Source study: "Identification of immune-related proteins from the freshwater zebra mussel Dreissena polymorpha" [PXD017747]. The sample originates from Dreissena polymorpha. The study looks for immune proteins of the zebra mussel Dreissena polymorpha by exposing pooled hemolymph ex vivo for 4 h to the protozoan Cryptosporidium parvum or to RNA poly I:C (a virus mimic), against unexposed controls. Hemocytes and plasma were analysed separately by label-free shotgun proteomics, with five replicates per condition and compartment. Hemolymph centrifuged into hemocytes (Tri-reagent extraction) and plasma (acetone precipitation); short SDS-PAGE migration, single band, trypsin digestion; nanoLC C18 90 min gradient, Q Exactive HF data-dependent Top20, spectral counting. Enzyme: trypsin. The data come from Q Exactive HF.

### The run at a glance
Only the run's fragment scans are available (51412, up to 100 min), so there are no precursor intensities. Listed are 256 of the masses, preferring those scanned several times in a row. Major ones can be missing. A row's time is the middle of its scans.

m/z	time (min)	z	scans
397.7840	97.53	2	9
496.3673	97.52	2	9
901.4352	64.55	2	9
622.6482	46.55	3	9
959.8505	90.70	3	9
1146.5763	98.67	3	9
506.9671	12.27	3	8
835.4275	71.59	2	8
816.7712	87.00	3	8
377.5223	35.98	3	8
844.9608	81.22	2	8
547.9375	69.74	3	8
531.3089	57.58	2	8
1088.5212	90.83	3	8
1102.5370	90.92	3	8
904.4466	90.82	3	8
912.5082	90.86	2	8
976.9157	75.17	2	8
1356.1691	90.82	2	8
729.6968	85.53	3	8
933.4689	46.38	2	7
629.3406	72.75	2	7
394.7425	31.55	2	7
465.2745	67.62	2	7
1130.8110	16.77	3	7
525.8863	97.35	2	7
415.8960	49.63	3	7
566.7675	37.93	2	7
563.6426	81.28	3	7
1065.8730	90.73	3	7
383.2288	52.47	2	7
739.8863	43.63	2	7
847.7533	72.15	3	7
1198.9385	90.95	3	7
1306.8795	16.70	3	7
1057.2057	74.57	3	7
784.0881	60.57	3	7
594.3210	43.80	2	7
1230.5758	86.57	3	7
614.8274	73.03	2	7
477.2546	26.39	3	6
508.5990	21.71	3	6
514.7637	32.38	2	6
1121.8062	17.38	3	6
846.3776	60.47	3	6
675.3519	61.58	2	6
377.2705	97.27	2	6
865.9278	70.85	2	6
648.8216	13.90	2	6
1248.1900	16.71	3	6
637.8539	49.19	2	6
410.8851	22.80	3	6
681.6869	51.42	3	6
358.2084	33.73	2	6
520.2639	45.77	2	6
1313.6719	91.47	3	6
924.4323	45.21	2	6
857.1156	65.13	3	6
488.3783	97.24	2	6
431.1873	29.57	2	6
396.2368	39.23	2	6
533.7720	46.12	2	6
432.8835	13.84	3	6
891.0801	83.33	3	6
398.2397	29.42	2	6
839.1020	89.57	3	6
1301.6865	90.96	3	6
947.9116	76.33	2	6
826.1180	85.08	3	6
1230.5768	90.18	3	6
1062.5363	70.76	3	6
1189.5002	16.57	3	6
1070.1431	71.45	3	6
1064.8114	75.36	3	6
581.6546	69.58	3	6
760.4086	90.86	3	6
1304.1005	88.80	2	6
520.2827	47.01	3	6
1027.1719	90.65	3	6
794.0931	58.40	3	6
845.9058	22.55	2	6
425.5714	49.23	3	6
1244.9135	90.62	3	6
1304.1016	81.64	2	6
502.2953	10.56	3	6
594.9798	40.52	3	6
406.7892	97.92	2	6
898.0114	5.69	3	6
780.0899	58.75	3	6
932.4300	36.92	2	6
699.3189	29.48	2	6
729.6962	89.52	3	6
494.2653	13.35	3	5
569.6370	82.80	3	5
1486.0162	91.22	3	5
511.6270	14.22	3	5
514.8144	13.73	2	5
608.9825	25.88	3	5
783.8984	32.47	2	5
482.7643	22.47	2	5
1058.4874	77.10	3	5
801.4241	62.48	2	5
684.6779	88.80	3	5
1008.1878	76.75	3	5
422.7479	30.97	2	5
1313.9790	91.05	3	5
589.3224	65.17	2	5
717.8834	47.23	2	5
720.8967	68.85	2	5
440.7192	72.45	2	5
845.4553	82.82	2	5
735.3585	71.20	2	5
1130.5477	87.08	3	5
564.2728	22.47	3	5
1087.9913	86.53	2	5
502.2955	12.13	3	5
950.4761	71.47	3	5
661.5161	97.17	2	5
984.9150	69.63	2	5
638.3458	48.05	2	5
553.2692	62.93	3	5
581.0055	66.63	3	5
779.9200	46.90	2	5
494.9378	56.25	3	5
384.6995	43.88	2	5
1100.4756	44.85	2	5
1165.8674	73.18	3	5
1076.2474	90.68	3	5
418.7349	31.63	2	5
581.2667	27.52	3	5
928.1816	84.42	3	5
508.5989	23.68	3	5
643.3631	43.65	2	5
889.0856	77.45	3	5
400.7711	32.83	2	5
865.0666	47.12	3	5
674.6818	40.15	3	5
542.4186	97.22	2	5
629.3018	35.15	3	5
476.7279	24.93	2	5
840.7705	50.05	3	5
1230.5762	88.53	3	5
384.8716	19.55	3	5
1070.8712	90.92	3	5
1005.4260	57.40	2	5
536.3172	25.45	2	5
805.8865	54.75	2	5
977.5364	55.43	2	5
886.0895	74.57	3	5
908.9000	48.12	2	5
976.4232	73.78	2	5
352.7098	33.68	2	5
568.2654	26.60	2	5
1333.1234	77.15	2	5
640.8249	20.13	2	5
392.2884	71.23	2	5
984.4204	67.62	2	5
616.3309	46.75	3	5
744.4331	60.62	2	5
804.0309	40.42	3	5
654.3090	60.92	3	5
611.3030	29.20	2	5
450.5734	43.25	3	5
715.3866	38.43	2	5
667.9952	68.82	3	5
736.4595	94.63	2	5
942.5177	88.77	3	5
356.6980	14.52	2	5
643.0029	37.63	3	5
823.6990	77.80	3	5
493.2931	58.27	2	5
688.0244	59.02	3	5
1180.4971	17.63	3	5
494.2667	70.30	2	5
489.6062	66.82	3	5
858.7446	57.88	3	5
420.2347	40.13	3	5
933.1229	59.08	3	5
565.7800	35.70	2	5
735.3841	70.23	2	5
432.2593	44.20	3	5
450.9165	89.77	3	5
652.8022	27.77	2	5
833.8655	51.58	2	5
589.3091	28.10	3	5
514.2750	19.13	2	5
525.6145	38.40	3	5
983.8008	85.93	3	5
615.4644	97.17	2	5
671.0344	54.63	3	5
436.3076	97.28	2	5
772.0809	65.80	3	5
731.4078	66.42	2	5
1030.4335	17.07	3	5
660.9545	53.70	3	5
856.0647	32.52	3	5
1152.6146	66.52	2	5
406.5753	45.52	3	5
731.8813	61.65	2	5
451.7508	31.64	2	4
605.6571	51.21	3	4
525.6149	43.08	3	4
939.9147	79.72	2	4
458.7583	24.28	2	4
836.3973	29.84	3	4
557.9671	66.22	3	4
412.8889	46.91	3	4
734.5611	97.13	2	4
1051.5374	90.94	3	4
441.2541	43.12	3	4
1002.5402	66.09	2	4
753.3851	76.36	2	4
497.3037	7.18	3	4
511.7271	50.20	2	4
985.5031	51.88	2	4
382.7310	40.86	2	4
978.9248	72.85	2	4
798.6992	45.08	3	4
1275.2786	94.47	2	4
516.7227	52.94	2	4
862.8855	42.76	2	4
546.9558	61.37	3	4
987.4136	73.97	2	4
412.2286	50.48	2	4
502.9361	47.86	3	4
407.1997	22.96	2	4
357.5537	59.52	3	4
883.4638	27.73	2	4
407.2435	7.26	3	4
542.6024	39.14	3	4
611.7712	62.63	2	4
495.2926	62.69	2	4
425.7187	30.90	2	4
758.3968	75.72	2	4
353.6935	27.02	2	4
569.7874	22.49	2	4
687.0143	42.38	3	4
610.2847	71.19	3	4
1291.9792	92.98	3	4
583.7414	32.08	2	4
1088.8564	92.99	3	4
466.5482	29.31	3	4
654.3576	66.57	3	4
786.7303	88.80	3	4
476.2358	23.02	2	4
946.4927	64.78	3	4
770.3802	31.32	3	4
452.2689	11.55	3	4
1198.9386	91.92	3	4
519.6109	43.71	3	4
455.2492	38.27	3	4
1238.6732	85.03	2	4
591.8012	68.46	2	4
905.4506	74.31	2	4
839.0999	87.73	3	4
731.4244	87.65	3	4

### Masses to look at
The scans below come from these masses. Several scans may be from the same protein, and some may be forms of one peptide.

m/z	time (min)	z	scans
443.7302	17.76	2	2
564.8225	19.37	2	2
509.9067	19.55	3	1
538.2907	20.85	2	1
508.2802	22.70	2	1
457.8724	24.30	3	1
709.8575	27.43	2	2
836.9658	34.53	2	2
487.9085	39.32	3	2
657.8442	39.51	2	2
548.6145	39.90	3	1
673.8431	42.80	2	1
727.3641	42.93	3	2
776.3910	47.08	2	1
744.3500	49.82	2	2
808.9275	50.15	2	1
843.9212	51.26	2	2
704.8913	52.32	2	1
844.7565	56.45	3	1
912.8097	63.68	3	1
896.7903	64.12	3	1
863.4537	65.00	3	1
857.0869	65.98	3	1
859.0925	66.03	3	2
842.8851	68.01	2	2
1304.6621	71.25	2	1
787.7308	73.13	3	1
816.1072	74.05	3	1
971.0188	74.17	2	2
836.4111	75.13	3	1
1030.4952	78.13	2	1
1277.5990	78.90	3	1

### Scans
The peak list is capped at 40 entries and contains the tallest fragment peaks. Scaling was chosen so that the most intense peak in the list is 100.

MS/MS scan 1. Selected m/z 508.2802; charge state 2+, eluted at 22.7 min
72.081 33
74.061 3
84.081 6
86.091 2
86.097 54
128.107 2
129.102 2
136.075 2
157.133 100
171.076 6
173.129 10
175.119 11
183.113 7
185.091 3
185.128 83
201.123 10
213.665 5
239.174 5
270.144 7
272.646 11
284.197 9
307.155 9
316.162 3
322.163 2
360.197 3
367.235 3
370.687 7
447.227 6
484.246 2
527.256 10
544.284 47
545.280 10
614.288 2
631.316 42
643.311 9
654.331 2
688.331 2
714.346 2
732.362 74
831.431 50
Suggested sequence: AIVTSPSGQR - 0.99
Source protein: Uncharacterized protein (DPMN_118122, A0A9D4JN80)
Labelled peaks:
- 157.133: a2
- 185.128: b2
- 732.362: y7
- 86.097: L/I immonium
- 831.431: y8
- 544.284: y5
- 631.316: y6
- 72.081: V immonium
- 175.119: y1
- 272.646: y5²⁺
- 527.256: y5-NH3
- 201.123: VT internal
- 173.129: VT-CO internal
- 284.197: b3
- 307.155: y6-H2O²⁺
- 183.113: VT-H2O internal
- 447.227: y4
- 74.061: T immonium
- 316.162: y6²⁺
- 185.091: SP internal
- 367.235: b4-H2O
- 360.197: y3
- 714.346: y7-H2O
- 614.288: y6-NH3

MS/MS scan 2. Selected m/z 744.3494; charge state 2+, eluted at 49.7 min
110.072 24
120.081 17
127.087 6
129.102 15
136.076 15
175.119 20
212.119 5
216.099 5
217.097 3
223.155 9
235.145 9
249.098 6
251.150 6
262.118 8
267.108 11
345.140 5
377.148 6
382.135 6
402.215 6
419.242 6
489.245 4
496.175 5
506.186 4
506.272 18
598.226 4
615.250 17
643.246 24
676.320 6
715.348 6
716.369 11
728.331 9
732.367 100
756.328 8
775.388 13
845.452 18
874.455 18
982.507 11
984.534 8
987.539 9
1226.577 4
Suggested sequence: FNDEHIPESPFR - 0.99
Source protein: Uncharacterized protein (DPMN_118122, A0A9D4JN80)
Labelled peaks:
- 732.367: y6
- 643.246: b5
- 110.072: H immonium
- 175.119: y1
- 506.272: y4
- 845.452: y7
- 120.081: F immonium
- 615.250: a5
- 982.507: y8
- 267.108: EH internal
- 728.331: a6
- 223.155: HI-CO internal
- 262.118: b2
- 756.328: b6
- 377.148: b3
- 715.348: y6-NH3
- 251.150: HI internal
- 382.135: DEH internal
- 419.242: y3
- 402.215: y3-NH3
- 249.098: EH-H2O internal
- 496.175: NDEH internal
- 1226.577: y10
- 489.245: y4-NH3
- 506.186: b4

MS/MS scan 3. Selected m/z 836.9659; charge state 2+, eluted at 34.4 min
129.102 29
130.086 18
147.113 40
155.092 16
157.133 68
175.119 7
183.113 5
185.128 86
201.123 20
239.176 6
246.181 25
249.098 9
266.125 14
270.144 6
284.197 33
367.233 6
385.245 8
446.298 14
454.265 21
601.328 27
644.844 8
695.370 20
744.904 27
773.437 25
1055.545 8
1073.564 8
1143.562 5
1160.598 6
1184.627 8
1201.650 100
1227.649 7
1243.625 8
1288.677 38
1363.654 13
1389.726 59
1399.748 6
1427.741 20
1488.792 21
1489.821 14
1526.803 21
Compared with scan 1, this peptide measures about 657.37 Da heavier. Shared peaks include that scan's b2 and b3. Moved by the same mass, divided by the ion's charge: scan 1's y5 to 1201.650 (y11 here), y5²⁺ to 601.328 (y11²⁺ here), y6 to 1288.677 (y12 here), y6²⁺ to 644.844 (y12²⁺ here), y7 to 1389.726 (y13 here).
Suggested sequence: AIVTSPSGQRTESLVK - 0.90
Source protein: Uncharacterized protein (DPMN_118122, A0A9D4JN80)
Labelled peaks:
- 1201.650: y11
- 185.128: b2
- 157.133: a2
- 1389.726: y13
- 147.113: y1
- 1288.677: y12
- 284.197: b3
- 129.102: y1-H2O
- 601.328: y11²⁺
- 744.904: y14²⁺
- 246.181: y2
- 1488.792: y14
- 454.265: b5-H2O
- 1526.803: b15
- 201.123: VT internal
- 695.370: y13²⁺
- 1427.741: b14
- 130.086: y1-NH3
- 446.298: y4
- 644.844: y12²⁺
- 1184.627: y11-NH3
- 385.245: b4
- 1227.649: b12
- 367.233: b4-H2O
- 1399.748: a14
- 183.113: VT-H2O internal

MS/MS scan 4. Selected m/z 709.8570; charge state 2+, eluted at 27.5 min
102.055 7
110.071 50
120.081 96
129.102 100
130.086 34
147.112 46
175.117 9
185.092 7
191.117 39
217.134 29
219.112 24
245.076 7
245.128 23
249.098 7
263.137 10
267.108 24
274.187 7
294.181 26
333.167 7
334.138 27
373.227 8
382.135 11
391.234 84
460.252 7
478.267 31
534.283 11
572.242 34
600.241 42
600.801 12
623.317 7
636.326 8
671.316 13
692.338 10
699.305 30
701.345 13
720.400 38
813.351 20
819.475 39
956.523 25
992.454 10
Suggested sequence: FADEHVNKSPFK - 0.99
Source protein: Uncharacterized protein (DPMN_118122, A0A9D4JN80)
Labelled peaks:
- 129.102: y1-H2O
- 120.081: F immonium
- 391.234: y3
- 110.071: H immonium
- 147.112: y1
- 600.241: b5
- 819.475: y7
- 191.117: a2
- 720.400: y6
- 130.086: y1-NH3
- 572.242: a5
- 478.267: y4
- 699.305: b6
- 217.134: PF-CO internal
- 334.138: b3
- 294.181: y2
- 956.523: y8
- 267.108: EH internal
- 219.112: b2
- 245.128: PF internal
- 813.351: b7
- 701.345: prec-NH3²⁺
- 671.316: a6
- 600.801: y10²⁺
- 382.135: DEH internal
- 534.283: y9-H2O²⁺
- 636.326: y11²⁺
- 185.092: SP internal
- 249.098: EH-H2O internal
- 460.252: y4-H2O
- 245.076: DE internal
- 102.055: E immonium

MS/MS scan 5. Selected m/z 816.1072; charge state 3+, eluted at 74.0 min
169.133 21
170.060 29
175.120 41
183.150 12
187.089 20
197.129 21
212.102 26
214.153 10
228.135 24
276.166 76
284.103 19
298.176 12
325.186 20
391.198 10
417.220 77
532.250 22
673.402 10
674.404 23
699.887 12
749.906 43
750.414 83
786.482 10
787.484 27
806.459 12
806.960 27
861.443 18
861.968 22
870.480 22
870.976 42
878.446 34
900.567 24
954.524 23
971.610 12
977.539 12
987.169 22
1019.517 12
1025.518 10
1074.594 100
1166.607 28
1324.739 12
Suggested sequence: VSGDGIKPTVLASM[Oxidation]PVQFVIDTR - 0.90
Source protein: Uncharacterized protein (DPMN_118122, A0A9D4JN80)
Labelled peaks:
- 1074.594: y9
- 750.414: y6
- 276.166: y2
- 175.120: y1
- 954.524: b10
- 325.186: PVQ internal
- 861.443: y7-NH3
- 977.539: y8
- 298.176: PTV internal
- 391.198: y3

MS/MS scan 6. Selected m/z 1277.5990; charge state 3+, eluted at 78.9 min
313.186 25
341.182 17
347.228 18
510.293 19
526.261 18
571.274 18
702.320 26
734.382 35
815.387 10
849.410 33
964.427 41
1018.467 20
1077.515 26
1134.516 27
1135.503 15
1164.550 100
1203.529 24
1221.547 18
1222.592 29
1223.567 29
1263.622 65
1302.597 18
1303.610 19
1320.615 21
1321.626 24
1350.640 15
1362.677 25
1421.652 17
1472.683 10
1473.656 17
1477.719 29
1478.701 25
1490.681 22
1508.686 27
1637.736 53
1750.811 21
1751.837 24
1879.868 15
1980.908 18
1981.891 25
Suggested sequence: IPGTSPFDM[Oxidation]TASVTSPSGVTELC[Carbamidomethyl]DVVSLDDSHYSIK picked at isotope +2 - 0.98
Source protein: Uncharacterized protein (DPMN_118122, A0A9D4JN80)
Labelled peaks:
- 1164.550: y10
- 1263.622: y11
- 1637.736: y14
- 964.427: y8
- 734.382: y6
- 849.410: y7
- 1477.719: y13
- 1508.686: b15
- 1134.516: b11
- 1077.515: y9
- 1362.677: y12
- 1321.626: b13+i
- 1203.529: b12-H2O
- 1490.681: b15-H2O
- 1320.615: b13
- 1750.811: y15
- 1303.610: b13-H2O+i
- 510.293: y4
- 1302.597: b13-H2O
- 571.274: PSGVTE internal
- 347.228: y3
- 1980.908: y17
- 1221.547: b12
- 341.182: PSGV internal
- 1421.652: b14
- 1879.868: y16
- 815.387: b8

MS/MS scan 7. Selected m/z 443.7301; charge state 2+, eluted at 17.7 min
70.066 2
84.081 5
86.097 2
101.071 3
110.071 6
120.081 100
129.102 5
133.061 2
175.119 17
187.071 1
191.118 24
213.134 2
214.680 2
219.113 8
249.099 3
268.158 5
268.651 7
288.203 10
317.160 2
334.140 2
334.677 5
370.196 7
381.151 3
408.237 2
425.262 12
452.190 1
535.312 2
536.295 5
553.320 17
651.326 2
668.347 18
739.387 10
Suggested sequence: FADQHIR - 0.99
Source protein: Uncharacterized protein (DPMN_118122, A0A9D4JN80)
Labelled peaks:
- 120.081: F immonium
- 191.118: a2
- 668.347: y5
- 175.119: y1
- 553.320: y4
- 425.262: y3
- 739.387: y6
- 288.203: y2
- 219.113: b2
- 268.651: y4-NH3²⁺
- 370.196: y6²⁺
- 110.071: H immonium
- 536.295: y4-NH3
- 334.677: y5²⁺
- 381.151: DQH internal
- 101.071: Q immonium
- 535.312: y4-H2O
- 408.237: y3-NH3
- 86.097: L/I immonium
- 334.140: b3
- 651.326: y5-NH3
- 187.071: AD internal
- 452.190: ADQH internal

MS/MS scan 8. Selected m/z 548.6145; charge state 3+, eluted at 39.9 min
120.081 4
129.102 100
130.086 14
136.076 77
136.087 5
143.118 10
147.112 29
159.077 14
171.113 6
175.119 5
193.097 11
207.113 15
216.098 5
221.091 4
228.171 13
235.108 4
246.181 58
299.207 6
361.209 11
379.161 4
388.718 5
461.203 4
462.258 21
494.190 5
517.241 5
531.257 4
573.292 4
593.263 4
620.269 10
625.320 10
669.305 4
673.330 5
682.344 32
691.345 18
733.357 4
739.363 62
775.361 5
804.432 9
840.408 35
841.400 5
Suggested sequence: VKAYGDGLTGGYTDVK - 0.99
Source protein: Uncharacterized protein (DPMN_118122, A0A9D4JN80)
Labelled peaks:
- 129.102: y1-H2O
- 136.076: Y immonium
- 739.363: y7
- 246.181: y2
- 840.408: y8
- 682.344: y6
- 147.112: y1
- 462.258: y4
- 691.345: b7
- 207.113: AY-CO internal
- 159.077: TG internal
- 130.086: y1-NH3
- 228.171: b2
- 193.097: YG-CO internal
- 361.209: y3
- 143.118: GL-CO internal
- 625.320: y5
- 804.432: b8
- 171.113: GL internal
- 299.207: b3
- 216.098: TGG internal
- 673.330: y13²⁺
- 235.108: AY internal
- 221.091: YG internal
- 379.161: TGGY internal

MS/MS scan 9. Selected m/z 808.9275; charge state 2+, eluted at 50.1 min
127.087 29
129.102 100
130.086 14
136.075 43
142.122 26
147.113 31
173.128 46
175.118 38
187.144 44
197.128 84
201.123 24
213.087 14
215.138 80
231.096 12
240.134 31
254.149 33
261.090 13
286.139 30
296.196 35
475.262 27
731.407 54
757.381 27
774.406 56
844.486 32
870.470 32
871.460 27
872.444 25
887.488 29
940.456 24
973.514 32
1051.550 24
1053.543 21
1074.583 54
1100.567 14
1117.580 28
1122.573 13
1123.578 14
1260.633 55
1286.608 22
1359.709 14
Suggested sequence: none found

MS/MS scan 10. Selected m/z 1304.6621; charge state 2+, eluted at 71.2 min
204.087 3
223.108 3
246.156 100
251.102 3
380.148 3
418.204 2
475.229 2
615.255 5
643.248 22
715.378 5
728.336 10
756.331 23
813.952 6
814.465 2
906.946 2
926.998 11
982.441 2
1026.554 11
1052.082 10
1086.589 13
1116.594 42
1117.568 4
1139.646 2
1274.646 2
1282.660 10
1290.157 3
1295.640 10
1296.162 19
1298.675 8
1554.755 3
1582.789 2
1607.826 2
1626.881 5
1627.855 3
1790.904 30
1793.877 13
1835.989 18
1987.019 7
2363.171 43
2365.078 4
Relative to scan 2, this peptide measures about 1120.63 Da heavier. Recurring here: that scan's b5 and b6. Shifted by that mass: scan 2's y4 to 1626.881 (y15 here).
Suggested sequence: FNDEHIPESPFRIPITPSIGDAR - 0.90
Source protein: Uncharacterized protein (DPMN_118122, A0A9D4JN80)
Labelled peaks:
- 246.156: y2
- 2363.171: b21
- 1116.594: y20²⁺
- 756.331: b6
- 643.248: b5
- 1296.162: prec-NH3²⁺
- 1835.989: y17-NH3
- 926.998: y17²⁺
- 1026.554: y10
- 728.336: a6
- 1052.082: y19²⁺
- 1295.640: prec-H2O²⁺
- 813.952: y15²⁺
- 615.255: a5
- 1626.881: y15
- 715.378: y7
- 1139.646: y11
- 982.441: b8
- 1582.789: b13
- 418.204: y4

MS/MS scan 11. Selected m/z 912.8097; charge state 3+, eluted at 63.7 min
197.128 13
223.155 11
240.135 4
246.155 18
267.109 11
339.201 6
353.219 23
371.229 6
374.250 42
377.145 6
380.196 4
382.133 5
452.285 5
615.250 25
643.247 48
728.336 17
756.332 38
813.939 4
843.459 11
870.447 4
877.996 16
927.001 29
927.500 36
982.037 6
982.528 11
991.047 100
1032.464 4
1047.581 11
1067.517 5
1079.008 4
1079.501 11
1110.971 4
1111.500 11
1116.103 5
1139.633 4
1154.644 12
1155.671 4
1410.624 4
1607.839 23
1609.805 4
Against scan 10, this peptide measures about 128.10 Da heavier. Recurring here: that scan's b5 and b6. Moved by the same mass, divided by the ion's charge: scan 10's y2 to 374.250 (y3 here), y7 to 843.459 (y8 here), y10 to 1154.644 (y11 here), y15²⁺ to 877.996 (y16²⁺ here), y17²⁺ to 991.047 (y18²⁺ here).
Suggested sequence: FNDEHIPESPFRIPITPSIGDARK - 0.90
Source protein: Uncharacterized protein (DPMN_118122, A0A9D4JN80)
Labelled peaks:
- 991.047: y18²⁺
- 643.247: b5
- 374.250: y3
- 756.332: b6
- 927.500: y9-NH3
- 615.250: a5
- 728.336: a6
- 877.996: y16²⁺
- 1154.644: y11
- 1047.581: y19²⁺
- 843.459: y8
- 267.109: EH internal
- 982.528: y18-NH3²⁺
- 377.145: b3
- 982.037: y18-H2O²⁺
- 382.133: DEH internal
- 1116.103: y20²⁺

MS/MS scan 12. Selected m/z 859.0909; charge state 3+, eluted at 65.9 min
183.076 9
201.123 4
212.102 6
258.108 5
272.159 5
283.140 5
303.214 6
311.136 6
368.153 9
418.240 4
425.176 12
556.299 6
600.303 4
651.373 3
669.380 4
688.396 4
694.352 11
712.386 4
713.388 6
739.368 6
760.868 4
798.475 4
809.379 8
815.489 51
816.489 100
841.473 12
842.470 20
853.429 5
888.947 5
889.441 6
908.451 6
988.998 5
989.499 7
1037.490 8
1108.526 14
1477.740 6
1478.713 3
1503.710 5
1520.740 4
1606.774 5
Suggested sequence: unidentified

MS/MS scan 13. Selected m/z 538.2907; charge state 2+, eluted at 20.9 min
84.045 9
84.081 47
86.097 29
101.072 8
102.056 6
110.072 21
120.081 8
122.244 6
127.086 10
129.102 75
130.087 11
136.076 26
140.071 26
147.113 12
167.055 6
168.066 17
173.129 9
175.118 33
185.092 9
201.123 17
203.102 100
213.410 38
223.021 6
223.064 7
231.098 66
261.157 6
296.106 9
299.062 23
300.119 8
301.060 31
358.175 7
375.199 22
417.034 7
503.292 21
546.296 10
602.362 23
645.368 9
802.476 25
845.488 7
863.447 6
Suggested sequence: TESLVK[Carbamyl]NNK - 0.85
Source protein: Uncharacterized protein (DPMN_118122, A0A9D4JN80)
Labelled peaks:
- 203.102: a2
- 129.102: y1-H2O
- 231.098: b2
- 84.081: K-NH3 immonium
- 86.097: L/I immonium
- 375.199: y3
- 147.113: y1
- 130.087: y1-NH3
- 546.296: y4
- 645.368: y5
- 84.045: E-H2O immonium
- 300.119: b3-H2O
- 358.175: y3-NH3
- 845.488: y7
- 102.056: E immonium
- 261.157: y2

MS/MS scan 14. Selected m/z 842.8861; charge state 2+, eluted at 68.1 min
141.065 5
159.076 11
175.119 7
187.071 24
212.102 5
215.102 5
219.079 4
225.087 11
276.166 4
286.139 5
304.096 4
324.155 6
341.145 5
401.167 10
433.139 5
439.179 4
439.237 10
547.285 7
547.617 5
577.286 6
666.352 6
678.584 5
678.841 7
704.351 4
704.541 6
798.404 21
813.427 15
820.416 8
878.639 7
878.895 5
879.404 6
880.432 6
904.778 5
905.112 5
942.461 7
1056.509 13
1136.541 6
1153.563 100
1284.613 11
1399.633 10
Suggested sequence: GEVDMPNEFNIYTR - 0.99
Source protein: Uncharacterized protein (DPMN_118122, A0A9D4JN80)
Labelled peaks:
- 1153.563: y9
- 187.071: b2
- 813.427: y6
- 1056.509: y8
- 159.076: a2
- 1284.613: y10
- 1399.633: y11
- 401.167: b4
- 175.119: y1
- 942.461: y7
- 666.352: y5
- 1136.541: y9-NH3
- 577.286: y9²⁺
- 286.139: b3
- 212.102: PN internal
- 341.145: PNE internal
- 215.102: VD internal
- 276.166: y2

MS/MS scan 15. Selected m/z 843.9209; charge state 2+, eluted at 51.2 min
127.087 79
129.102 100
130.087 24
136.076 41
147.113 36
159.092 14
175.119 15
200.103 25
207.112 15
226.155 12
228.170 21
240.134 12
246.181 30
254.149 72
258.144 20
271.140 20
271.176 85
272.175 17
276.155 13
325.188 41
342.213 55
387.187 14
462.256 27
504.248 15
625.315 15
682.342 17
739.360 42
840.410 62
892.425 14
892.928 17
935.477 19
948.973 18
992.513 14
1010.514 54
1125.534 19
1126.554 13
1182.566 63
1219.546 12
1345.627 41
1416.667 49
Compared with scan 8, this peptide measures about 43.01 Da heavier. The peaks in common include that scan's y1, y2, y4, y5, y6, y7 and y8. Shifted by that mass: scan 8's b2 to 271.176, b3 to 342.213.
Suggested sequence: VK[Carbamyl]AYGDGLTGGYTDVK - 0.85
Source protein: Uncharacterized protein (DPMN_118122, A0A9D4JN80)
Labelled peaks:
- 129.102: y1-H2O
- 271.176: b2
- 254.149: b2-NH3
- 1182.566: y12
- 840.410: y8
- 342.213: b3
- 1010.514: y10
- 1416.667: y14
- 739.360: y7
- 325.188: b3-NH3
- 136.076: Y immonium
- 1345.627: y13
- 147.113: y1
- 246.181: y2
- 462.256: y4
- 130.087: y1-NH3
- 228.170: y2-H2O
- 935.477: y9-H2O
- 1125.534: y11
- 682.342: y6
- 625.315: y5
- 992.513: y10-H2O
- 387.187: DGLT internal

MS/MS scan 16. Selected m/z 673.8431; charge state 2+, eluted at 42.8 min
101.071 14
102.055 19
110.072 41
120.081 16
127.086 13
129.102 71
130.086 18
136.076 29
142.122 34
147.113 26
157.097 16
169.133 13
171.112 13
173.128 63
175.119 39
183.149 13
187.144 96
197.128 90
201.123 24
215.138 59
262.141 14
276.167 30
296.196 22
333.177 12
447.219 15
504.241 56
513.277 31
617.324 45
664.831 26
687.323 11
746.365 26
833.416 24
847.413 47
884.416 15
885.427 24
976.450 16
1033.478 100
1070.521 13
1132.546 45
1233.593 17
Suggested sequence: ITVGETELGNADK - 0.99
Source protein: Uncharacterized protein (DPMN_118122, A0A9D4JN80)
Labelled peaks:
- 1033.478: y10
- 187.144: a2
- 197.128: b2-H2O
- 129.102: y1-H2O
- 173.128: TV-CO internal
- 215.138: b2
- 504.241: y5
- 847.413: y8
- 1132.546: y11
- 617.324: y6
- 147.113: y1
- 746.365: y7
- 664.831: prec-H2O²⁺
- 201.123: TV internal
- 296.196: b3-H2O
- 102.055: E immonium
- 130.086: y1-NH3
- 1233.593: y12
- 976.450: y9
- 157.097: VG internal
- 447.219: y4
- 262.141: y2
- 171.112: LG internal
- 333.177: y3

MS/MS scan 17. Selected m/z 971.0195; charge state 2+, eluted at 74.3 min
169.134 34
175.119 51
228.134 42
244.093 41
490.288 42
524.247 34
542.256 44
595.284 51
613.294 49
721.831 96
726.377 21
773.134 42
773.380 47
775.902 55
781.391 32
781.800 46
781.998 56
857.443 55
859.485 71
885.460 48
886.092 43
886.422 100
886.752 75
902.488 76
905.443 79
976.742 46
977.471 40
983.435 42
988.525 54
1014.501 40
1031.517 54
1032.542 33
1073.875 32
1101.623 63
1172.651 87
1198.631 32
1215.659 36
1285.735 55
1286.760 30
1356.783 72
Suggested sequence: none found

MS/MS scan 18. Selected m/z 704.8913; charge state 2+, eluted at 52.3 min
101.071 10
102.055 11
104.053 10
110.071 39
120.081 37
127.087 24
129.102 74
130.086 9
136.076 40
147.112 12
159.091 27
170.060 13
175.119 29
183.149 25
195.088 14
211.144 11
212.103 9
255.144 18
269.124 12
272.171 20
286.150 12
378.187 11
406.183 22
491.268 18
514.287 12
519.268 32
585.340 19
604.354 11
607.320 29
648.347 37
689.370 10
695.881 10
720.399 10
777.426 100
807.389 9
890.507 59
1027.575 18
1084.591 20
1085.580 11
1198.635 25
Suggested sequence: LPNGHLGISFTPR - 0.99
Source protein: Uncharacterized protein (DPMN_118122, A0A9D4JN80)
Labelled peaks:
- 777.426: y7
- 890.507: y8
- 110.071: H immonium
- 648.347: y12²⁺
- 120.081: F immonium
- 519.268: b5
- 607.320: y5
- 175.119: y1
- 1198.635: y11
- 183.149: a2
- 406.183: PNGH internal
- 1084.591: y10
- 272.171: y2
- 255.144: y2-NH3
- 1027.575: y9
- 195.088: GH internal
- 269.124: PNG internal
- 514.287: y9²⁺
- 211.144: b2
- 695.881: prec-H2O²⁺
- 720.399: y6
- 689.370: b7
- 212.103: PN internal

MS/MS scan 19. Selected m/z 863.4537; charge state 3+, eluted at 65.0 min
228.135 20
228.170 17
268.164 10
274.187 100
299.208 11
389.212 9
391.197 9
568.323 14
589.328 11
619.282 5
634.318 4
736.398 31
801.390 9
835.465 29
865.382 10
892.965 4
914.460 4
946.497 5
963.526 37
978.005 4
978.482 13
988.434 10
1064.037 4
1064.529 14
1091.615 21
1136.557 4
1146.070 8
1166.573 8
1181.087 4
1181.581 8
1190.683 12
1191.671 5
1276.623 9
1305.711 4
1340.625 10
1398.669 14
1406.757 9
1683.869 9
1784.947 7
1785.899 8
Against scan 8, the neutral mass is about 944.52 Da heavier. Recurring here: that scan's b2 and b3. Moved by the same mass: that scan's y1 to 1091.615 (y9 here), y2 to 1190.683 (y10 here), y3 to 1305.711 (y11 here), y4 to 1406.757 (y12 here), y7 to 1683.869 (y15 here).
Suggested sequence: VKAYGDGLTGGYTDVKQVFTVDVR - 0.99
Source protein: Uncharacterized protein (DPMN_118122, A0A9D4JN80)
Labelled peaks:
- 274.187: y2
- 963.526: y8
- 736.398: y6
- 835.465: y7
- 1091.615: y9
- 228.135: QV internal
- 228.170: b2
- 1398.669: b14
- 1190.683: y10
- 589.328: y5
- 299.208: b3
- 1683.869: y15
- 1406.757: y12
- 389.212: y3
- 1181.581: y22²⁺+i
- 946.497: y8-NH3
- 1136.557: y21-H2O²⁺
- 978.005: y18²⁺
- 1305.711: y11
- 892.965: y16²⁺
- 634.318: b6
- 1181.087: y22²⁺
- 1064.037: y20²⁺

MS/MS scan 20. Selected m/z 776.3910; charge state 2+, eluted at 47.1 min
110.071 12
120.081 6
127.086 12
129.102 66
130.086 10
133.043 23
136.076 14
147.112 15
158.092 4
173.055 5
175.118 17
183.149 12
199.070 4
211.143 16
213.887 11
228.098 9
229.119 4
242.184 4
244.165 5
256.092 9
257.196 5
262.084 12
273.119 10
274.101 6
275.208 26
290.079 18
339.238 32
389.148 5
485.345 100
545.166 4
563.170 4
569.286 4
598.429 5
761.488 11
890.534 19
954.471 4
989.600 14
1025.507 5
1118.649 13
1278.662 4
Suggested sequence: DGTC[Carbamidomethyl]EVEYIPIKK - 0.99
Source protein: Uncharacterized protein (DPMN_118122, A0A9D4JN80)
Labelled peaks:
- 485.345: y4
- 129.102: y1-H2O
- 339.238: PIK internal
- 275.208: y2
- 133.043: C(cam) immonium
- 890.534: y7
- 290.079: C[Carbamidomethyl]E internal
- 211.143: IP internal
- 147.112: y1
- 989.600: y8
- 136.076: Y immonium
- 1118.649: y9
- 183.149: IP-CO internal
- 262.084: TC[Carbamidomethyl] internal
- 761.488: y6
- 130.086: y1-NH3
- 256.092: b3-H2O
- 274.101: b3
- 389.148: C[Carbamidomethyl]EV internal
- 173.055: b2
- 598.429: y5
- 257.196: y2-H2O
- 545.166: b5-H2O
- 563.170: b5
- 242.184: IK internal
- 229.119: EV internal
- 1278.662: y10

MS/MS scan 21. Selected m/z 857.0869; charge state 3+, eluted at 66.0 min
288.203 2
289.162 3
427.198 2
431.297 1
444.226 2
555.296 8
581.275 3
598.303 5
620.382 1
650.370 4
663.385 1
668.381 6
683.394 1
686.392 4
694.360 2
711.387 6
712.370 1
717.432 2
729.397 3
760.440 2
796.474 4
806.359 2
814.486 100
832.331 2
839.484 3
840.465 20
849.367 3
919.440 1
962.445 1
Suggested sequence: GAGQGGLALAIDGPAETQINC[Carbamidomethyl]K[Carbamyl]DNR - 0.20 / [Carbamyl]-GAGQGGLALAIDGPAETQINC[Carbamidomethyl]KDNR - 0.05
Source protein: Uncharacterized protein (DPMN_118122, A0A9D4JN80), if the peptide is right
Labelled peaks (best match):
- 289.162: y2
- 849.367: y6
- 832.331: y6-NH3
- 962.445: y7

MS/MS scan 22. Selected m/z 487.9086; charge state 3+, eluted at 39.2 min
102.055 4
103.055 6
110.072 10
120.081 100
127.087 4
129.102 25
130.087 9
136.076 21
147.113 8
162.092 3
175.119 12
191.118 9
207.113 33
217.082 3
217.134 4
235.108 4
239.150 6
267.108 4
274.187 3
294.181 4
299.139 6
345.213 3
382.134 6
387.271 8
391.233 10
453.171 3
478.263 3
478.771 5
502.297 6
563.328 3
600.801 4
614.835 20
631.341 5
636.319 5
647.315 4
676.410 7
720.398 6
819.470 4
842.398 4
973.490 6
Suggested sequence: no peptide assigned

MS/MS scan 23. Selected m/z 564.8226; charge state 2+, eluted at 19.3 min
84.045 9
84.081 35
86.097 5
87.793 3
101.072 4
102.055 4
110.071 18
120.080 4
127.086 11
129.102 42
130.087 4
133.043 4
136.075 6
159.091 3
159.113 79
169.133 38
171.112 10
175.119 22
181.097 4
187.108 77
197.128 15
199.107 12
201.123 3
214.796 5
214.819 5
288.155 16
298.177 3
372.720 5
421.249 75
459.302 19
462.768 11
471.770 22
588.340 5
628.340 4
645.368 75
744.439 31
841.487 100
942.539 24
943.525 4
Suggested sequence: SVTPVGEGKVR - 0.99
Source protein: Uncharacterized protein (DPMN_118122, A0A9D4JN80)
Labelled peaks:
- 841.487: y8
- 159.113: a2
- 187.108: b2
- 645.368: y6
- 421.249: y8²⁺
- 169.133: PV-CO internal
- 84.081: K-NH3 immonium
- 744.439: y7
- 942.539: y9
- 471.770: y9²⁺
- 175.119: y1
- 459.302: y4
- 288.155: b3
- 197.128: PV internal
- 199.107: TP internal
- 462.768: y9-H2O²⁺
- 171.112: TP-CO internal
- 84.045: E-H2O immonium
- 588.340: y5
- 372.720: y7²⁺
- 102.055: E immonium
- 628.340: y6-NH3
- 181.097: TP-H2O internal
- 201.123: VT internal
- 298.177: VTP internal

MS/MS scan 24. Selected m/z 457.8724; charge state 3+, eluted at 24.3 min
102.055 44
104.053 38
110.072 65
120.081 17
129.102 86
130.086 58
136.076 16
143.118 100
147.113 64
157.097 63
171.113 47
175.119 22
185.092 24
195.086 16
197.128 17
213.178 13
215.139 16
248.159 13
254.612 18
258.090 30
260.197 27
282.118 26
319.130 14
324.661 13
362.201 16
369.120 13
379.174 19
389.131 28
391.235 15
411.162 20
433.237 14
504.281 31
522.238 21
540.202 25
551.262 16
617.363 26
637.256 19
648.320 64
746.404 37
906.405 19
Suggested sequence: SPSGHEEPC[Carbamidomethyl]MLK - 0.99
Source protein: Uncharacterized protein (DPMN_118122, A0A9D4JN80)
Labelled peaks:
- 129.102: y1-H2O
- 110.072: H immonium
- 147.113: y1
- 648.320: y5
- 157.097: a2
- 130.086: y1-NH3
- 102.055: E immonium
- 104.053: M immonium
- 389.131: PC[Carbamidomethyl]M internal
- 260.197: y2
- 282.118: SGH internal
- 185.092: b2
- 522.238: y8²⁺
- 411.162: SGHE internal
- 906.405: y7
- 379.174: PSGH internal
- 637.256: PSGHEE internal
- 551.262: y4
- 391.235: y3
- 324.661: y5²⁺
Likely co-fragmented peptide: AVELAANTK (2+, m/z 458.76): b2 171.113, y2 248.159, y3 362.201, y4 433.237, y5 504.281, y6 617.363, y7 746.404

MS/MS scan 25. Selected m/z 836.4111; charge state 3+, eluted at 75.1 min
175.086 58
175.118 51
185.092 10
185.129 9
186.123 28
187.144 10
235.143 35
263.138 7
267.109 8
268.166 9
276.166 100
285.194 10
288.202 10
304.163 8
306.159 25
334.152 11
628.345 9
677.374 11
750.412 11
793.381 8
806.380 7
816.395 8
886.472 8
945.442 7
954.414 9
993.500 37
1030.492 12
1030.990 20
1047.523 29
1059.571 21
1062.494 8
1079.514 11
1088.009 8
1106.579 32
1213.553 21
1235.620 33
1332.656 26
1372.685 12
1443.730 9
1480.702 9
Suggested sequence: VYGKGLEEGMAHEINEFIVDTR - 0.99
Source protein: Uncharacterized protein (DPMN_118122, A0A9D4JN80)
Labelled peaks:
- 276.166: y2
- 175.118: y1
- 993.500: y8
- 235.143: a2
- 1235.620: y10
- 1106.579: y9
- 186.123: GK internal
- 1030.990: y18²⁺+i
- 1372.685: y11
- 1030.492: y18²⁺
- 750.412: y6
- 1443.730: y12
- 816.395: y14²⁺
- 267.109: HE internal
- 806.380: b15-NH3²⁺
- 263.138: b2
- 945.442: y16²⁺

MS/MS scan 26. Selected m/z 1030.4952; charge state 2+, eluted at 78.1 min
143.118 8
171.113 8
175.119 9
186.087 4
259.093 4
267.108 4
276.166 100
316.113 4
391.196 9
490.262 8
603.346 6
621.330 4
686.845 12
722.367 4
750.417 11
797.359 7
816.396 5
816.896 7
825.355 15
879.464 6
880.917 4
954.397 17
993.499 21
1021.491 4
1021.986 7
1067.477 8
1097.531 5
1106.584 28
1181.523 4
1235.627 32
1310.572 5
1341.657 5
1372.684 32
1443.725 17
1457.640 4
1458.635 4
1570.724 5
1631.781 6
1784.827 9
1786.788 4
Compared with scan 25, this peptide measures about 447.24 Da lighter. The peaks in common include scan 25's y2, y6, y8, y9, y10, y11, y12 and y14²⁺.
Suggested sequence: GLEEGMAHEINEFIVDTR - 0.99
Source protein: Uncharacterized protein (DPMN_118122, A0A9D4JN80)
Labelled peaks:
- 276.166: y2
- 1235.627: y10
- 1372.684: y11
- 1106.584: y9
- 993.499: y8
- 1443.725: y12
- 954.397: b9
- 825.355: b8
- 686.845: y11²⁺
- 750.417: y6
- 391.196: y3
- 175.119: y1
- 1784.827: b16
- 143.118: a2
- 1067.477: b10
- 171.113: b2
- 490.262: y4
- 797.359: a8
- 1021.986: prec-NH3²⁺
- 816.896: y14²⁺+i
- 603.346: y5
- 879.464: y7
- 1631.781: y14
- 1310.572: b12
- 816.396: y14²⁺
- 1570.724: b14
- 1458.635: b13+i
- 316.113: EEG internal
- 267.108: HE internal
- 1021.491: prec-H2O²⁺
- 880.917: y15²⁺
- 1457.640: b13
- 722.367: y12²⁺
- 259.093: EE internal
- 1181.523: b11

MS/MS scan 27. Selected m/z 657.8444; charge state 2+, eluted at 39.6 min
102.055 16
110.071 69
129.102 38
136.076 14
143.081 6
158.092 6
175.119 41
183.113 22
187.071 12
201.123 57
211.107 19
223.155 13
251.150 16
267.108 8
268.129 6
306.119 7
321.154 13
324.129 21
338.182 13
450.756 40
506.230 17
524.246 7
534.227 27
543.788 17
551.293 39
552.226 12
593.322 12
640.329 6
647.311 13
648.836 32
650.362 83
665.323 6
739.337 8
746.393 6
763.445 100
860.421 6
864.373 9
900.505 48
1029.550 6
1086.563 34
Suggested sequence: EVGEHLVNVYR - 0.99
Source protein: Uncharacterized protein (DPMN_118122, A0A9D4JN80)
Labelled peaks:
- 763.445: y6
- 650.362: y5
- 110.071: H immonium
- 201.123: a2
- 900.505: y7
- 175.119: y1
- 450.756: y7²⁺
- 551.293: y4
- 1086.563: y9
- 648.836: prec-H2O²⁺
- 534.227: b5-H2O
- 324.129: GEH internal
- 211.107: b2-H2O
- 543.788: y9²⁺
- 251.150: HL internal
- 102.055: a1
- 136.076: Y immonium
- 338.182: y2
- 223.155: HL-CO internal
- 647.311: b6-H2O
- 321.154: y2-NH3
- 187.071: GE internal
- 593.322: y10²⁺
- 267.108: EH internal
- 306.119: GEH-H2O internal
- 158.092: y1-NH3
- 665.323: b6
- 1029.550: y8
- 860.421: b8-H2O
- 268.129: b3-H2O

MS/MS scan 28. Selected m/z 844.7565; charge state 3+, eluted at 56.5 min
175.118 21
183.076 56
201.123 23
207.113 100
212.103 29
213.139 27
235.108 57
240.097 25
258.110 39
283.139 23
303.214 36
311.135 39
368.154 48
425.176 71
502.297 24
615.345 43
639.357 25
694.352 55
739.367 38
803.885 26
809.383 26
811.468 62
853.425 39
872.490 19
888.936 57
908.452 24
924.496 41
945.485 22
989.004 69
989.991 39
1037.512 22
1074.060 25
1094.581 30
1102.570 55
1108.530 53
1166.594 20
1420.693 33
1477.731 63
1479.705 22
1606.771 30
Suggested sequence: EAGAGGLSIAVEGPSKAEVDFEDRK - 0.99
Source protein: Uncharacterized protein (DPMN_118122, A0A9D4JN80)
Labelled peaks:
- 425.176: b6-H2O
- 989.004: y18²⁺
- 1477.731: y13
- 888.936: y16²⁺
- 183.076: b2-H2O
- 694.352: y5
- 1102.570: y21²⁺
- 1108.530: y9
- 368.154: b5-H2O
- 258.110: b3
- 853.425: y15²⁺
- 311.135: b4-H2O
- 739.367: y13²⁺
- 303.214: y2
- 1420.693: y12
- 1606.771: y14
- 809.383: y6
- 803.885: y14²⁺
- 240.097: b3-H2O
- 1074.060: y20²⁺
- 908.452: y7
- 201.123: LS internal
- 1037.512: b12-H2O
- 945.485: y17²⁺
- 1166.594: y23²⁺

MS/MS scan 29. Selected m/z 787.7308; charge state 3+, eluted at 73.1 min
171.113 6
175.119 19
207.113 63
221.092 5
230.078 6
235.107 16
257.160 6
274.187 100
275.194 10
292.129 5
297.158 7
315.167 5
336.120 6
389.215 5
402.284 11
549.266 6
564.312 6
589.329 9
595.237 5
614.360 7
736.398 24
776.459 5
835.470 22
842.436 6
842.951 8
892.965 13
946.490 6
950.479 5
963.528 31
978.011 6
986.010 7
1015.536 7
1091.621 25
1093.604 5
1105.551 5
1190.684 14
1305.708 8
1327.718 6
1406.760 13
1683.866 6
Compared with scan 19, this peptide measures about 227.17 Da lighter. Recurring here: that scan's y8, y9, y10, y11, y12, y15, y16²⁺ and y18²⁺.
Suggested sequence: AYGDGLTGGYTDVKQVFTVDVR - 0.99
Source protein: Uncharacterized protein (DPMN_118122, A0A9D4JN80)
Labelled peaks:
- 274.187: y2
- 207.113: a2
- 963.528: y8
- 1091.621: y9
- 736.398: y6
- 835.470: y7
- 175.119: y1
- 235.107: b2
- 1190.684: y10
- 1406.760: y12
- 892.965: y16²⁺
- 589.329: y5
- 1305.708: y11
- 946.490: y8-NH3
- 978.011: y18²⁺
- 1683.866: y15
- 257.160: y2-NH3
- 842.436: y15²⁺
- 336.120: YGD internal
- 230.078: GDG internal
- 171.113: GL internal
- 389.215: y3
- 292.129: b3
- 221.092: YG internal

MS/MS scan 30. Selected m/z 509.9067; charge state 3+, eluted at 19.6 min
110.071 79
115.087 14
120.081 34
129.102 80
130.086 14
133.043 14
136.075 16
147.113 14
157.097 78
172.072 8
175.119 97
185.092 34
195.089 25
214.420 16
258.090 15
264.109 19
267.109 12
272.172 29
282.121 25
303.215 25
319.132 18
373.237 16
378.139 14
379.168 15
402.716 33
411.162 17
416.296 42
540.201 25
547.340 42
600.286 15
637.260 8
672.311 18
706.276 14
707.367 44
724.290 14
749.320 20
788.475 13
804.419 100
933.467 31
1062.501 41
Relative to scan 24, this peptide measures about 156.10 Da heavier. Recurring here: that scan's b2. Shifted by that mass: that scan's y1 to 303.215 (y2 here), y2 to 416.296 (y3 here), y3 to 547.340 (y4 here), y4 to 707.367 (y5 here), y5 to 804.419 (y6 here).
Suggested sequence: SPSGHEEPC[Carbamidomethyl]MLKR - 0.99
Source protein: Uncharacterized protein (DPMN_118122, A0A9D4JN80)
Labelled peaks:
- 804.419: y6
- 175.119: y1
- 110.071: H immonium
- 157.097: a2
- 707.367: y5
- 416.296: y3
- 547.340: y4
- 1062.501: y8
- 185.092: b2
- 402.716: y6²⁺
- 933.467: y7
- 303.215: y2
- 282.121: SGH internal
- 195.089: GH internal
- 264.109: SGH-H2O internal
- 672.311: y11²⁺
- 411.162: SGHE internal
- 600.286: y9²⁺
- 258.090: PC[Carbamidomethyl] internal
- 706.276: b7-H2O
- 724.290: b7
- 133.043: C(cam) immonium
- 267.109: HE internal
- 637.260: PSGHEE internal

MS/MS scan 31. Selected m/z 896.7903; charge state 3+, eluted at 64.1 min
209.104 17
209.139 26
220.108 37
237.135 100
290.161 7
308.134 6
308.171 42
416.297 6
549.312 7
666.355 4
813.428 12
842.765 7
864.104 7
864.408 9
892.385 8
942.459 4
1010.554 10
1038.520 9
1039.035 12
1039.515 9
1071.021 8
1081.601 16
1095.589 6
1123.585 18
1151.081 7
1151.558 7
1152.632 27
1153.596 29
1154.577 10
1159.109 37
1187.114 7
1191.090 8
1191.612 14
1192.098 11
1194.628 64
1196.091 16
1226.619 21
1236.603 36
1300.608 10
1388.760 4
Compared with scan 14, this peptide measures about 1003.59 Da heavier. Shared peaks include that scan's y5, y6 and y7.
Suggested sequence: VHAAGLGLIRGEVDM[Oxidation]PNEFNIYTR - 0.90
Source protein: Uncharacterized protein (DPMN_118122, A0A9D4JN80)
Labelled peaks:
- 237.135: b2
- 308.171: b3
- 1236.603: y10-CH4SO
- 209.139: a2
- 1226.619: y22²⁺
- 813.428: y6
- 1300.608: y10
- 1191.090: y21²⁺
- 290.161: b3-H2O
- 549.312: b6
- 1388.760: b14
- 666.355: y5
- 942.459: y7

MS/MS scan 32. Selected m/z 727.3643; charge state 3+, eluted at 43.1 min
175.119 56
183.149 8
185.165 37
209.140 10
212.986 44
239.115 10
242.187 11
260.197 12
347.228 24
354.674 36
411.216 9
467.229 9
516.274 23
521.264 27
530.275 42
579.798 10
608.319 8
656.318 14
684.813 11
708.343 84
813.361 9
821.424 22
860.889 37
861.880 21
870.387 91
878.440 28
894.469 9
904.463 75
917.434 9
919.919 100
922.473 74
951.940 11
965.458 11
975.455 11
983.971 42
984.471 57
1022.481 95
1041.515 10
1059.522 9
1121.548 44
Suggested sequence: HREAVDITHVGSEC[Carbamidomethyl]ELSLK - 0.99
Source protein: Uncharacterized protein (DPMN_118122, A0A9D4JN80)
Labelled peaks:
- 1022.481: y9
- 708.343: b6
- 904.463: b8-H2O
- 922.473: b8
- 1121.548: y10
- 530.275: b9²⁺
- 860.889: b15²⁺
- 354.674: b6²⁺
- 878.440: y7
- 521.264: b9-H2O²⁺
- 347.228: y3
- 821.424: b7
- 260.197: y2
- 242.187: y2-H2O
- 951.940: b17-H2O²⁺
- 965.458: y8
- 579.798: b10²⁺
- 239.115: b4-NH3²⁺
- 1041.515: b9-H2O
- 411.216: b7²⁺
- 1059.522: b9
- 917.434: b16²⁺
- 608.319: b11²⁺

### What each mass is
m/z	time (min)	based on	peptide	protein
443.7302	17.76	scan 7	FADQHIR	Uncharacterized protein (A0A9D4JN80)
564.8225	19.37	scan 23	SVTPVGEGKVR	Uncharacterized protein (A0A9D4JN80)
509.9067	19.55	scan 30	SPSGHEEPC[Carbamidomethyl]MLKR	Uncharacterized protein (A0A9D4JN80)
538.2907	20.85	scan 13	TESLVK[Carbamyl]NNK	Uncharacterized protein (A0A9D4JN80)
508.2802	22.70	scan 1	AIVTSPSGQR	Uncharacterized protein (A0A9D4JN80)
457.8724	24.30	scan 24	SPSGHEEPC[Carbamidomethyl]MLK	Uncharacterized protein (A0A9D4JN80)
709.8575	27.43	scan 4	FADEHVNKSPFK	Uncharacterized protein (A0A9D4JN80)
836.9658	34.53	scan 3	AIVTSPSGQRTESLVK	Uncharacterized protein (A0A9D4JN80)
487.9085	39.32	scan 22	unknown	-
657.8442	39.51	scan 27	EVGEHLVNVYR	Uncharacterized protein (A0A9D4JN80)
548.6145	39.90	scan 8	VKAYGDGLTGGYTDVK	Uncharacterized protein (A0A9D4JN80)
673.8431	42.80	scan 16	ITVGETELGNADK	Uncharacterized protein (A0A9D4JN80)
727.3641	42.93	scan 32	HREAVDITHVGSEC[Carbamidomethyl]ELSLK	Uncharacterized protein (A0A9D4JN80)
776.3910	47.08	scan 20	DGTC[Carbamidomethyl]EVEYIPIKK	Uncharacterized protein (A0A9D4JN80)
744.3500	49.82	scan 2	FNDEHIPESPFR	Uncharacterized protein (A0A9D4JN80)
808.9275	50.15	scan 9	unknown	-
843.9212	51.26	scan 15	VK[Carbamyl]AYGDGLTGGYTDVK	Uncharacterized protein (A0A9D4JN80)
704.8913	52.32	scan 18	LPNGHLGISFTPR	Uncharacterized protein (A0A9D4JN80)
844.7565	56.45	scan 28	EAGAGGLSIAVEGPSKAEVDFEDRK	Uncharacterized protein (A0A9D4JN80)
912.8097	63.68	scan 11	FNDEHIPESPFRIPITPSIGDARK	Uncharacterized protein (A0A9D4JN80)
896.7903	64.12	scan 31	VHAAGLGLIRGEVDM[Oxidation]PNEFNIYTR	Uncharacterized protein (A0A9D4JN80)
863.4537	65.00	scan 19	VKAYGDGLTGGYTDVKQVFTVDVR	Uncharacterized protein (A0A9D4JN80)
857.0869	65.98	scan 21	GAGQGGLALAIDGPAETQINC[Carbamidomethyl]K[Carbamyl]DNR (only a guess)	Uncharacterized protein (A0A9D4JN80), if the peptide is right
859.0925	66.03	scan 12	unknown	-
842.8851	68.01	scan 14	GEVDMPNEFNIYTR	Uncharacterized protein (A0A9D4JN80)
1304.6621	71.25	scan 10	FNDEHIPESPFRIPITPSIGDAR	Uncharacterized protein (A0A9D4JN80)
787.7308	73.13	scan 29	AYGDGLTGGYTDVKQVFTVDVR	Uncharacterized protein (A0A9D4JN80)
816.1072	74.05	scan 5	VSGDGIKPTVLASM[Oxidation]PVQFVIDTR	Uncharacterized protein (A0A9D4JN80)
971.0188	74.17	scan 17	unknown	-
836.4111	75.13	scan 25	VYGKGLEEGMAHEINEFIVDTR	Uncharacterized protein (A0A9D4JN80)
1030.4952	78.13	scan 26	GLEEGMAHEINEFIVDTR	Uncharacterized protein (A0A9D4JN80)
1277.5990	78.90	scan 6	IPGTSPFDM[Oxidation]TASVTSPSGVTELC[Carbamidomethyl]DVVSLDDSHYSIK picked at isotope +2	Uncharacterized protein (A0A9D4JN80)

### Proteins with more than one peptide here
- Scans 1, 2, 3, 4, 5, 6, 7, 8, 10, 11, 13, 14, 15, 16, 18, 19, 20, 23, 24, 25, 26, 27, 28, 29, 30, 31 and 32: 26 peptides of Uncharacterized protein (DPMN_118122, A0A9D4JN80). These scans cover residues 2513-2542, 2587-2610, 2636-2648, 2657-2663, 2779-2801, 3182-3218, 3230-3242, 3245-3266, 3313-3324, 3342-3396, 3436-3484 and 3506-3529 of its 3838 residues. Scan 21 may belong here too.